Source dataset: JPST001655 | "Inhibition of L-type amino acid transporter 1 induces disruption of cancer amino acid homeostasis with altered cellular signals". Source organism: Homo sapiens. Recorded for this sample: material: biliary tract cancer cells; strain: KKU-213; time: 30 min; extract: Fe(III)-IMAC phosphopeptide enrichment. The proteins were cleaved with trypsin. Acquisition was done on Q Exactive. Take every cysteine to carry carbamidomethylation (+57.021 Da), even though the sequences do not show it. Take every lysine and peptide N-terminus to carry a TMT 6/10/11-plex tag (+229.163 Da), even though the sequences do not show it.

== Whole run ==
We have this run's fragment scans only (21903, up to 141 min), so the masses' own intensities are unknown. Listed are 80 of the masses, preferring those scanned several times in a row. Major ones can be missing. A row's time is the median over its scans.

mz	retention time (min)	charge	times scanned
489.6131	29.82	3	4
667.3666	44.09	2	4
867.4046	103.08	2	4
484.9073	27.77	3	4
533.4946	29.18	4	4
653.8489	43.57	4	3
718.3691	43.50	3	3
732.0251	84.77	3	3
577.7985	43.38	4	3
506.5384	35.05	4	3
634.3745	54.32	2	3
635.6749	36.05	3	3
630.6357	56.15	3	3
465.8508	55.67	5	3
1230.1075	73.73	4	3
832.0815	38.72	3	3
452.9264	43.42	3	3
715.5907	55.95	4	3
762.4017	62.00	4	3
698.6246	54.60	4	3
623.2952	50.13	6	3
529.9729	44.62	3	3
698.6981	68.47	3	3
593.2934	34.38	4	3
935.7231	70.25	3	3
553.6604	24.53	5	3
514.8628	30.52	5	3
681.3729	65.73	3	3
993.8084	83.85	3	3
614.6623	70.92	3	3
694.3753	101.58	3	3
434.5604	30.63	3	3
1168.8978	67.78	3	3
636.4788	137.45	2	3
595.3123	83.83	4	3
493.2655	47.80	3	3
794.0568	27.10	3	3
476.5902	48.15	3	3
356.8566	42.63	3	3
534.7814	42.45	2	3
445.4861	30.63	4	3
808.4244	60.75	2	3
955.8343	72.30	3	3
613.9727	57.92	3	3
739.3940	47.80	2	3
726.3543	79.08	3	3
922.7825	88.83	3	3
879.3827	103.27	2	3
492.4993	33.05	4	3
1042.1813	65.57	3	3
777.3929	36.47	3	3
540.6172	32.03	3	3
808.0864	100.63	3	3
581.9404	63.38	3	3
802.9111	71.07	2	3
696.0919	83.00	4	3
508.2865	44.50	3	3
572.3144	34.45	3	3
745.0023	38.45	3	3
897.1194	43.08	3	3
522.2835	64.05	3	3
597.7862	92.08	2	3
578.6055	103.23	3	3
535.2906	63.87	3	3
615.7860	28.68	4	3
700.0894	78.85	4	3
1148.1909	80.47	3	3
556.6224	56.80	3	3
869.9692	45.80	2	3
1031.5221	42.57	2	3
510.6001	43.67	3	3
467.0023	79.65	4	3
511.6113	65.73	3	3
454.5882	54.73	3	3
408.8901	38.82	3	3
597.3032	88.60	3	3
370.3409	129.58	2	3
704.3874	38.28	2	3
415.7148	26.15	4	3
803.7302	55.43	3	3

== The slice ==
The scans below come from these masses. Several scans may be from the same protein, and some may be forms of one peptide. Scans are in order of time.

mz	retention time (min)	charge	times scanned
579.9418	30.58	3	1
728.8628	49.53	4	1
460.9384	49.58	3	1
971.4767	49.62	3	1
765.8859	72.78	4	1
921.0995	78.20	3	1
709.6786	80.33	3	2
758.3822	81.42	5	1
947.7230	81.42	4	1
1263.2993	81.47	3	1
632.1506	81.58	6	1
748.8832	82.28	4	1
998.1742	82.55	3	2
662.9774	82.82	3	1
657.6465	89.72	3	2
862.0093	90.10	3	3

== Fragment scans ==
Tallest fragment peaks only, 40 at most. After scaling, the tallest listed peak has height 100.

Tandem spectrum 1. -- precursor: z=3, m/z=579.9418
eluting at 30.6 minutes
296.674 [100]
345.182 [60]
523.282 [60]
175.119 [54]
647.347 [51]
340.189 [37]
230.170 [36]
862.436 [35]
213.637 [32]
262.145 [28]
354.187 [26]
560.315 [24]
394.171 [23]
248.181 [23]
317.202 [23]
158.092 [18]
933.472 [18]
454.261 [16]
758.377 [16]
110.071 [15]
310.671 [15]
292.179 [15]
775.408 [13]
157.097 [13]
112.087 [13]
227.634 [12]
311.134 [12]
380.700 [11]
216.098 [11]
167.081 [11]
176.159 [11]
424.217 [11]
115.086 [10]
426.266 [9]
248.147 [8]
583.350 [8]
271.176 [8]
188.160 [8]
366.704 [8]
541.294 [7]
Fragment assignments:
175.12,y1
560.32,y5
647.35,y6
775.41,y7
862.44,y8
933.47,y9
317.20,b1
454.26,b2
227.63,b2^2
311.13,b3^2
158.09,y1-NH3
271.18,y2-NH3
758.38,y7-NH3
523.28,b3-H3PO4
262.15,b3-H3PO4^2
310.67,b4-H3PO4^2
354.19,b5-H3PO4^2
394.17,b5-H2O^2
426.27,a2
216.10,internal-SQ
110.07,H immonium
112.09,R-NH3 immonium
230.17,tag ion
Best candidate: SHS(ph)PSASQSGSQLR (near certain)
Protein: LIM domain only protein 7 (LMO7, Q8WWI1)

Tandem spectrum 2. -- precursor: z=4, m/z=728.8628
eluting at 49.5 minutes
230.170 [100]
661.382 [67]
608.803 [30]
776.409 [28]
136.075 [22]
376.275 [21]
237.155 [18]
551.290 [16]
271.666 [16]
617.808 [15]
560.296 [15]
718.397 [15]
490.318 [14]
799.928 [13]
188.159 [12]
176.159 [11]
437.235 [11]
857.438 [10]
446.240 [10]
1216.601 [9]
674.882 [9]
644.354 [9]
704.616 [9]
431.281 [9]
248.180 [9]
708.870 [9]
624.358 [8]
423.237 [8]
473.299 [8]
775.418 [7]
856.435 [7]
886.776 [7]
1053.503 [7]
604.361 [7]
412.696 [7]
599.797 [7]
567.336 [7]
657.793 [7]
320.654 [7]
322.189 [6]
Fragment assignments:
376.28,y1
490.32,y2
604.36,y3
661.38,y4
775.42,y5
473.30,b2
237.16,b2^2
320.65,b3^2
657.79,b9^2
644.35,y4-NH3
271.67,b3-H3PO4^2
322.19,b4-H3PO4^2
412.70,b5-H2O^2
437.24,b6-H3PO4^2
551.29,b8-H3PO4^2
1216.60,b9-H3PO4
608.80,b9-H3PO4^2
136.08,Y immonium
230.17,tag ion
Best candidate: SRS(ph)TTELDDYSTNKNGNNK as its M+1 isotope (toss-up); alternatively SRSTTELDDY(ph)STNKN(deam)GNNK (toss-up)
Protein: LIM domain only protein 7 (LMO7, Q8WWI1)

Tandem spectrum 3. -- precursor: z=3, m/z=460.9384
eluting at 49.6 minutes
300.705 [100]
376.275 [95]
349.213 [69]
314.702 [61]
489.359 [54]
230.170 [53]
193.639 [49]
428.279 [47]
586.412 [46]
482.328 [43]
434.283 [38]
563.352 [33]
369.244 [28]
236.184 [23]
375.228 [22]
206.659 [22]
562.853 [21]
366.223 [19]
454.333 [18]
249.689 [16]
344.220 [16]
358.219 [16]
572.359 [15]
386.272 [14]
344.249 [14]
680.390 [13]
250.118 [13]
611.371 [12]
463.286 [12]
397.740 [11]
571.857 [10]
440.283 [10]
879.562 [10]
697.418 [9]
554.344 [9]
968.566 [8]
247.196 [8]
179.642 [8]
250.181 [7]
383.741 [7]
Fragment assignments:
376.28,y1
489.36,y2
586.41,y3
386.27,b1
193.64,b1^2
250.18,b2^2
314.70,b3^2
482.33,b2-NH3
611.37,b3-NH3
697.42,b4-H3PO4
349.21,b4-H3PO4^2
397.74,b5-H3PO4^2
428.28,precursor-H3PO4^3
230.17,tag ion
Best candidate: RIES(ph)PLK (near certain)
Protein: mRNA export factor RAE1 (RAE1, P78406)

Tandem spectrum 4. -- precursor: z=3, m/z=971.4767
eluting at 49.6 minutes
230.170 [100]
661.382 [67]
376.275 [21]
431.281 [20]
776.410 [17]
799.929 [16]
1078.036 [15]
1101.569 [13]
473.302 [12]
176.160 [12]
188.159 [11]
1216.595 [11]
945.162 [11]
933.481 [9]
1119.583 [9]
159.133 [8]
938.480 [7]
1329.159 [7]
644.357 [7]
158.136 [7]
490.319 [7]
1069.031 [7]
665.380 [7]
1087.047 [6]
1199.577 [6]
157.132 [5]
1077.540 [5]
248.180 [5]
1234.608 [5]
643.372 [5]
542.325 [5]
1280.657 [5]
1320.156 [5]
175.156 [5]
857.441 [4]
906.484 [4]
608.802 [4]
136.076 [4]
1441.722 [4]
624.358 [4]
Fragment assignments:
376.28,y1
490.32,y2
776.41,y5
624.36,y7^2
473.30,b2
661.38,b4
1119.58,b8
1234.61,b9
542.33,b3-H2O
643.37,b4-H2O
644.36,b4-NH3
1101.57,b8-H2O
1216.60,b9-H2O
608.80,b9-H2O^2
136.08,Y immonium
230.17,tag ion
Best candidate: SRSTTELDDY(ph)STNKN(deam)GNNK (very likely)
Protein: LIM domain only protein 7 (LMO7, Q8WWI1)

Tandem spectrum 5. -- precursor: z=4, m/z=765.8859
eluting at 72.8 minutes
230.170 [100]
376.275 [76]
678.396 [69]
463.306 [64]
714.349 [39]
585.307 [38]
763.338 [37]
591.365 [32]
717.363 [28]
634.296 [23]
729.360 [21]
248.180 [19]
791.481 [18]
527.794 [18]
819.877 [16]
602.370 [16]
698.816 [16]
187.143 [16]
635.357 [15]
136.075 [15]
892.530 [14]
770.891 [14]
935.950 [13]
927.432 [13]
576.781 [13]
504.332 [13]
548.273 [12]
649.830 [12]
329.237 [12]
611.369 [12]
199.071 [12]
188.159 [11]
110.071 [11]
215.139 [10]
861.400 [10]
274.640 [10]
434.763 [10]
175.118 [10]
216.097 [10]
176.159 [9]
Fragment assignments:
376.28,y1
463.31,y2
591.37,y3
678.40,y4
791.48,y5
892.53,y6
329.24,b1
576.78,b8^2
634.30,b9^2
698.82,b10^2
763.34,b11^2
819.88,b12^2
927.43,b14^2
434.76,b6-H3PO4^2
527.79,b8-H3PO4^2
585.31,b9-H3PO4^2
649.83,b10-H3PO4^2
714.35,b11-H3PO4^2
770.89,b12-H3PO4^2
861.40,b13-H2O^2
935.95,b15-H3PO4^2
187.14,internal-LT-CO
215.14,internal-LT
216.10,internal-TN
230.17,tag ion
Best candidate: VLS(ph)RNSADDEELTNDSLTLSQSK (toss-up); alternatively VLSRNS(ph)ADDEELTNDSLTLSQSK (toss-up)
Protein: PHD finger protein 14 (PHF14, O94880)

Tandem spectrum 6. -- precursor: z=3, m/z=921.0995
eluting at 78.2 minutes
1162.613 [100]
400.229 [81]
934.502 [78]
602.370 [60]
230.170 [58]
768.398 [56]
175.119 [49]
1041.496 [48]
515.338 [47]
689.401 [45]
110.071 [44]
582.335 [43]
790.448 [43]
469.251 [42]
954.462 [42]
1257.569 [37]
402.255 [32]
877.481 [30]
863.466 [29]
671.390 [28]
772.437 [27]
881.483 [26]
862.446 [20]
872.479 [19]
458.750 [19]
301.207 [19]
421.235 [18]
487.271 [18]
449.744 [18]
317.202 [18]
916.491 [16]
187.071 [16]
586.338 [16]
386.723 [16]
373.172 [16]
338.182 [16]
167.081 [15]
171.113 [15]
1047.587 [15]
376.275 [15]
Fragment assignments:
175.12,y1
400.23,y3
301.21,b1
402.26,b2
515.34,b3
602.37,b4
689.40,b5
790.45,b6
877.48,b7
934.50,b8
1047.59,b9
1162.61,b10
469.25,y4-H3PO4
582.34,y5-H3PO4
768.40,y7-H3PO4
954.46,y9-H3PO4
1041.50,y10-H3PO4
1257.57,y12-H3PO4
671.39,b5-H2O
772.44,b6-H2O
916.49,b8-H2O
171.11,internal-GL
187.07,internal-GE
373.17,internal-SGLD
230.17,tag ion
Best candidate: ATLSSTSGLDLMSESGEGEIS(ph)PQR (near certain)
Protein: LIM domain only protein 7 (LMO7, Q8WWI1)

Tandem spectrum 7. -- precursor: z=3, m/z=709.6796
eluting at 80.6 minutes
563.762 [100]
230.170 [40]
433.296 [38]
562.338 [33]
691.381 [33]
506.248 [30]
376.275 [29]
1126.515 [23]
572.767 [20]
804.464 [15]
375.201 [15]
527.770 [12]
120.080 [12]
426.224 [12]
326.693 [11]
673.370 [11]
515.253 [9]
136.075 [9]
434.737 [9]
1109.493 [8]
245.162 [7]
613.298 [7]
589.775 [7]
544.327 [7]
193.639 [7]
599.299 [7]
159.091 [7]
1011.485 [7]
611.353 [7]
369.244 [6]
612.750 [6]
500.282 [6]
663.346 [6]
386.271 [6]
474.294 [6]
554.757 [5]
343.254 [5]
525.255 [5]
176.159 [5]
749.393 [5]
Fragment assignments:
376.28,y1
433.30,y2
562.34,y3
691.38,y4
804.46,y5
386.27,b1
193.64,b1^2
612.75,b7^2
544.33,y3-H2O
673.37,y4-H2O
500.28,b2-NH3
663.35,b3-NH3
749.39,b4-H3PO4
375.20,b4-H3PO4^2
1011.49,b6-H3PO4
506.25,b6-H3PO4^2
1126.52,b7-H3PO4
563.76,b7-H3PO4^2
613.30,b8-H3PO4^2
120.08,F immonium
136.08,Y immonium
230.17,tag ion
Best candidate: RMYS(ph)FDDVLEEGK (near certain)
Protein: LIM domain only protein 7 (LMO7, Q8WWI1)

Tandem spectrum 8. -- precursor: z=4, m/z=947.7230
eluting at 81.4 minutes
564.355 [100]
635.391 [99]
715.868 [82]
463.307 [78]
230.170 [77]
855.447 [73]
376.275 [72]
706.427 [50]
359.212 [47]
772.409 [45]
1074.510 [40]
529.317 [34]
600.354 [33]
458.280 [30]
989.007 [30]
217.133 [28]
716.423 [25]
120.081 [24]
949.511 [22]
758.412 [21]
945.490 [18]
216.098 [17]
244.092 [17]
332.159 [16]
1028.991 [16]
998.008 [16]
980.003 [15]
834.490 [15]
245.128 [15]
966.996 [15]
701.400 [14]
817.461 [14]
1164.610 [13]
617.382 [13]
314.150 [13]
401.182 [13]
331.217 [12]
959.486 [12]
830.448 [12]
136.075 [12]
Fragment assignments:
376.28,y1
463.31,y2
564.36,y3
635.39,y4
706.43,y5
834.49,y6
949.51,y7
1164.61,y9
359.21,b1
458.28,b2
529.32,b3
600.35,b4
701.40,b5
830.45,b6
959.49,b7
1074.51,b8
715.87,b11^2
772.41,b12^2
617.38,y4-H2O
817.46,y6-NH3
855.45,b14-H3PO4^2
998.01,b17-H3PO4^2
331.22,a1
216.10,internal-SQ
217.13,internal-PF-CO
244.09,internal-QD
245.13,internal-PF
314.15,internal-SPF-H2O
332.16,internal-SPF
120.08,F immonium
230.17,tag ion
Best candidate: EVAATEEDVTRLPS(ph)PTSPFSSLSQDQAATSK (very likely); alternatively EVAATEEDVTRLPSPTS(ph)PFSSLSQDQAATSK (long shot)
Protein: LIM domain only protein 7 (LMO7, Q8WWI1)

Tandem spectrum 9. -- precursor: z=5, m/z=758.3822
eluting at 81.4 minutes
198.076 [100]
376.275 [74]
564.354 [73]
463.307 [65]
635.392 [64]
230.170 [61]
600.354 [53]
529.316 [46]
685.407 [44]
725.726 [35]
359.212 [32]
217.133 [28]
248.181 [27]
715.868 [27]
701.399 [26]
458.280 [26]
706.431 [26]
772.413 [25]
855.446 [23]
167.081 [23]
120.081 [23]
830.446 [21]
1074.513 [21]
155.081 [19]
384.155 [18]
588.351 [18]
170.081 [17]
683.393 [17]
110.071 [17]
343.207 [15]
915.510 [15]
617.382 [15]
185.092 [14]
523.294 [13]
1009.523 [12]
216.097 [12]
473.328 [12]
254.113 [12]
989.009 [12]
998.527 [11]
The same neutral mass as scan 8, at another charge and at about the same time. Shared peaks include scan 8's b8, b11^2, b12^2, y1, y2, y3, y4 and y5.
Fragment assignments:
376.28,y1
463.31,y2
564.35,y3
635.39,y4
706.43,y5
359.21,b1
458.28,b2
529.32,b3
600.35,b4
701.40,b5
830.45,b6
1074.51,b8
715.87,b11^2
772.41,b12^2
617.38,y4-H2O
683.39,b5-H2O
855.45,b14-H3PO4^2
167.08,internal-SP-H2O
185.09,internal-SP
216.10,internal-SQ
120.08,F immonium
230.17,tag ion
Best candidate: EVAATEEDVTRLPS(ph)PTSPFSSLSQDQAATSK (likely); alternatively EVAATEEDVTRLPSPTS(ph)PFSSLSQDQAATSK (long shot)
Protein: LIM domain only protein 7 (LMO7, Q8WWI1)

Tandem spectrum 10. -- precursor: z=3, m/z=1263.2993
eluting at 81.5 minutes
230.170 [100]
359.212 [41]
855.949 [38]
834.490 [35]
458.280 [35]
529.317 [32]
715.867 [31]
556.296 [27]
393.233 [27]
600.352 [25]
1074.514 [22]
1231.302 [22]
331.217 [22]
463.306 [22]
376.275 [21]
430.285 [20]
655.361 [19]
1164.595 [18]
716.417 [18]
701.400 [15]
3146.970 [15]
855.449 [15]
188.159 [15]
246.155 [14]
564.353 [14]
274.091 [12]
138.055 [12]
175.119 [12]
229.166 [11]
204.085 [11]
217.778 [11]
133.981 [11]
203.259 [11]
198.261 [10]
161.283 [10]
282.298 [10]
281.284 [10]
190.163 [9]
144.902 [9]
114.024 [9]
The same neutral mass as scan 8, at another charge and at about the same time. The peaks in common include that scan's b5, b8, b11^2, y1, y2, y3, y6 and y9.
Fragment assignments:
376.28,y1
463.31,y2
564.35,y3
834.49,y6
1164.60,y9
359.21,b1
458.28,b2
529.32,b3
600.35,b4
701.40,b5
1074.51,b8
715.87,b11^2
855.45,b14-H3PO4^2
331.22,a1
430.29,a2
230.17,tag ion
Best candidate: EVAATEEDVTRLPS(ph)PTSPFSSLSQDQAATSK (likely); alternatively EVAATEEDVTRLPSPTS(ph)PFSSLSQDQAATSK (long shot)
Protein: LIM domain only protein 7 (LMO7, Q8WWI1)

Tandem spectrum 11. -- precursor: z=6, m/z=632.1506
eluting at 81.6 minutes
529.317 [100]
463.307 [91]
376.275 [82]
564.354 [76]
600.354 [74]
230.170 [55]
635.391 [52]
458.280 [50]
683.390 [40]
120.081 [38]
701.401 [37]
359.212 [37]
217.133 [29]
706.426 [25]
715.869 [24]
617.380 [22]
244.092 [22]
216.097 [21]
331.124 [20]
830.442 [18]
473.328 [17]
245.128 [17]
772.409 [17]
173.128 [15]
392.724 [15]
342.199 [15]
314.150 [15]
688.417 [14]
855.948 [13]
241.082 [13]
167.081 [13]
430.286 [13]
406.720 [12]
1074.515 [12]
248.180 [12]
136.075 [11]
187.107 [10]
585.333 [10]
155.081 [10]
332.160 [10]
Fragment assignments:
376.28,y1
463.31,y2
564.35,y3
635.39,y4
706.43,y5
359.21,b1
458.28,b2
529.32,b3
600.35,b4
701.40,b5
830.44,b6
1074.52,b8
715.87,b11^2
772.41,b12^2
617.38,y4-H2O
688.42,y5-H2O
683.39,b5-H2O
430.29,a2
216.10,internal-SQ
217.13,internal-PF-CO
244.09,internal-QD
245.13,internal-PF
314.15,internal-SPF-H2O
331.12,internal-SQD
332.16,internal-SPF
120.08,F immonium
230.17,tag ion
Best candidate: EVAATEEDVTRLPS(ph)PTSPFSSLSQDQAATSK (long shot); alternatively EVAATEEDVTRLPSPTS(ph)PFSSLSQDQAATSK (long shot); alternatively EVAATEEDVTRLPSPTSPFSSLS(ph)QDQAATSK (long shot); alternatively EVAATEEDVTRLPSPTSPFSS(ph)LSQDQAATSK (long shot)
Protein: LIM domain only protein 7 (LMO7, Q8WWI1), if the peptide is right

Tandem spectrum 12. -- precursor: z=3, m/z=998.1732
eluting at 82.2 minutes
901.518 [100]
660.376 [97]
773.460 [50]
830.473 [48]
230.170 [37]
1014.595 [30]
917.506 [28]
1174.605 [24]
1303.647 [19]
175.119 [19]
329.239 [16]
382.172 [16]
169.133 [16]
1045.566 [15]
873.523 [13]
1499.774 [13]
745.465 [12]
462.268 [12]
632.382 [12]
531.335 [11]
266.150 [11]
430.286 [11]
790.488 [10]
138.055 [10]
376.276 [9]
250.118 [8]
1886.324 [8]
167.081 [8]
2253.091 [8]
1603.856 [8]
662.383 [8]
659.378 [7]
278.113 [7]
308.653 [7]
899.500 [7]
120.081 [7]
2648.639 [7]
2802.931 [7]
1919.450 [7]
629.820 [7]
Fragment assignments:
175.12,y1
462.27,y4
662.38,y6
830.47,y8
917.51,y9
1045.57,y10
1174.61,y11
1303.65,y12
1499.77,y14
329.24,b1
430.29,b2
531.34,b3
660.38,b4
773.46,b5
901.52,b6
1014.60,b7
899.50,y9-H2O
632.38,a4
745.47,a5
873.52,a6
230.17,tag ion
Best candidate: VTTEIQLPSQS(ph)PVEEQSPASLSSLR (likely); alternatively VTTEIQLPS(ph)QSPVEEQSPASLSSLR (long shot)
Protein: LIM domain only protein 7 (LMO7, Q8WWI1)

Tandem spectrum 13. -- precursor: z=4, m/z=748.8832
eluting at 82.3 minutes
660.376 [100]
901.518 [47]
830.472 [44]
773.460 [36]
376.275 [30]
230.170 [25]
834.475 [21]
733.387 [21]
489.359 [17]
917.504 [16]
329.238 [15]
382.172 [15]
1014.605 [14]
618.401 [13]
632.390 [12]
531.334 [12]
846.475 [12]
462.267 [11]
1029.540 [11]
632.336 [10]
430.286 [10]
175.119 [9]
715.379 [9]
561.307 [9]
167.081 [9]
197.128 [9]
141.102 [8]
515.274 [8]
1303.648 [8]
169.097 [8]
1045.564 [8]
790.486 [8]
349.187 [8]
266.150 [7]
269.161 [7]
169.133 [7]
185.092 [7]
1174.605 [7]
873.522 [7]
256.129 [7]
Fragment assignments:
175.12,y1
462.27,y4
830.47,y8
917.50,y9
1045.56,y10
1174.61,y11
1303.65,y12
329.24,b1
430.29,b2
531.33,b3
660.38,b4
773.46,b5
901.52,b6
1014.61,b7
873.52,a6
141.10,internal-PA-CO
167.08,internal-PS-H2O
169.10,internal-PA
169.13,internal-PV-CO
185.09,internal-PS
197.13,internal-PV
256.13,internal-SPA
230.17,tag ion
Best candidate: VTTEIQLPSQS(ph)PVEEQSPASLSSLR (likely); alternatively VTTEIQLPS(ph)QSPVEEQSPASLSSLR (long shot)
Protein: LIM domain only protein 7 (LMO7, Q8WWI1)

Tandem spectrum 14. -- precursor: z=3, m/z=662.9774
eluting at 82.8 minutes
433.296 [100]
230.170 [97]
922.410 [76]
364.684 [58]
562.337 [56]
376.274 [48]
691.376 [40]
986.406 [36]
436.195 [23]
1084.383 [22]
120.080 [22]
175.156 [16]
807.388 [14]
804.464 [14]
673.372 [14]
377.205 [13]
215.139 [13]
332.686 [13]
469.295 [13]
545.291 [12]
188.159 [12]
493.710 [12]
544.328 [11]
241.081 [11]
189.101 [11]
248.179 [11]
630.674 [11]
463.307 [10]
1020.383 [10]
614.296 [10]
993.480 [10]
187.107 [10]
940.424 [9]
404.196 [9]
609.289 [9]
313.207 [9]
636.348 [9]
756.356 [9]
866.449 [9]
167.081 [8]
Relative to scan 7, this peptide measures about 140.11 Da lighter. The peaks in common include that scan's y1, y2, y3, y4 and y5.
Fragment assignments:
376.27,y1
433.30,y2
562.34,y3
691.38,y4
804.46,y5
377.21,b1
1084.38,b6
544.33,y3-H2O
673.37,y4-H2O
609.29,b3-H3PO4
756.36,b4-H3PO4
986.41,b6-H3PO4
1020.38,b6-CH4SO
120.08,F immonium
230.17,tag ion
Best candidate: M(ox)YS(ph)FDDVLEEGK (near certain)
Protein: LIM domain only protein 7 (LMO7, Q8WWI1)

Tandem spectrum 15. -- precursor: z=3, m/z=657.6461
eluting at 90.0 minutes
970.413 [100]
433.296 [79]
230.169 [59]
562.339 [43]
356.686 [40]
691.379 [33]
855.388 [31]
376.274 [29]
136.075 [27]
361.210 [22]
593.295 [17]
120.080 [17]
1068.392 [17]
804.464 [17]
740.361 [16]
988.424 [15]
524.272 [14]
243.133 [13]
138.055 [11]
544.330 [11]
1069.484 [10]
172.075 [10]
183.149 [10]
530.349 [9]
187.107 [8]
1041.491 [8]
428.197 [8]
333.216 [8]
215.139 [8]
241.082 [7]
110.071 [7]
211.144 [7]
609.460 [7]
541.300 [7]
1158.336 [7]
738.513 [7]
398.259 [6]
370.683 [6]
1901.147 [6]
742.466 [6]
Against scan 14, this peptide measures about 15.99 Da lighter. Shared peaks include that scan's y1, y2, y3, y4 and y5. Moved by the same mass: that scan's b1 to 361.21, b6 to 1068.39.
Fragment assignments:
376.27,y1
433.30,y2
562.34,y3
691.38,y4
804.46,y5
361.21,b1
524.27,b2
1068.39,b6
544.33,y3-H2O
593.30,b3-H3PO4
740.36,b4-H3PO4
855.39,b5-H3PO4
970.41,b6-H3PO4
1069.48,b7-H3PO4
333.22,a1
215.14,internal-LE-CO
243.13,internal-LE
120.08,F immonium
136.08,Y immonium
230.17,tag ion
Best candidate: MYS(ph)FDDVLEEGK (near certain)
Protein: LIM domain only protein 7 (LMO7, Q8WWI1)

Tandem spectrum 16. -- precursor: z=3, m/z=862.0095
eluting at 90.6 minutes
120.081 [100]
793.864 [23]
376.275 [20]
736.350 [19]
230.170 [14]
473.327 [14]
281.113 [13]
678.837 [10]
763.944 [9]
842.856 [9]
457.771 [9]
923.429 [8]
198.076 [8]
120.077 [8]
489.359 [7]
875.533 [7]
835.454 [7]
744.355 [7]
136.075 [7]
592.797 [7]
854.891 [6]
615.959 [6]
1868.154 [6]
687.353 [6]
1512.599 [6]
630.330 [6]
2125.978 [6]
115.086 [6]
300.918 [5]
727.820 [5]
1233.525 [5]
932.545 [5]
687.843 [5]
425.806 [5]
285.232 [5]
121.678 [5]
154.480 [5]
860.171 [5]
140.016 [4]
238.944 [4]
Fragment assignments: no ion series assigned
Best candidate: unknown

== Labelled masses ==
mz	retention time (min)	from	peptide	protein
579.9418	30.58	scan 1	SHS(ph)PSASQSGSQLR	LMO7
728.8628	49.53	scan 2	SRS(ph)TTELDDYSTNKNGNNK as its M+1 isotope (modification uncertain)	LMO7
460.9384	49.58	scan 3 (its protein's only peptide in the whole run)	RIES(ph)PLK	RAE1 (rests on one peptide)
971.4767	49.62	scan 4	SRSTTELDDY(ph)STNKN(deam)GNNK	LMO7
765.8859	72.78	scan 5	VLS(ph)RNSADDEELTNDSLTLSQSK (site uncertain)	PHF14
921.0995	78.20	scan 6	ATLSSTSGLDLMSESGEGEIS(ph)PQR	LMO7
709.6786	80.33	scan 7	RMYS(ph)FDDVLEEGK	LMO7
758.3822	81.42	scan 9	EVAATEEDVTRLPS(ph)PTSPFSSLSQDQAATSK (site uncertain)	LMO7
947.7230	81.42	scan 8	EVAATEEDVTRLPS(ph)PTSPFSSLSQDQAATSK (site uncertain)	LMO7
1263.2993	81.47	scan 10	EVAATEEDVTRLPS(ph)PTSPFSSLSQDQAATSK (site uncertain)	LMO7
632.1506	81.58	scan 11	EVAATEEDVTRLPS(ph)PTSPFSSLSQDQAATSK (only a guess)	LMO7, if the peptide is right
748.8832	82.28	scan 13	VTTEIQLPSQS(ph)PVEEQSPASLSSLR (site uncertain)	LMO7
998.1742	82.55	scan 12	VTTEIQLPSQS(ph)PVEEQSPASLSSLR (site uncertain)	LMO7
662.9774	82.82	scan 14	M(ox)YS(ph)FDDVLEEGK	LMO7
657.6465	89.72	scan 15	MYS(ph)FDDVLEEGK	LMO7
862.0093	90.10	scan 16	not assigned	-

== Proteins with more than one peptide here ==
- Scans 1, 2, 4, 6, 7, 8, 9, 10, 12, 13, 14 and 15: 7 peptides of LIM domain only protein 7 (LMO7, Q8WWI1). These scans cover residues 802-814, 857-881, 975-1029, 1421-1439 and 1591-1604 of its 1683 residues. Scan 11 may belong here too.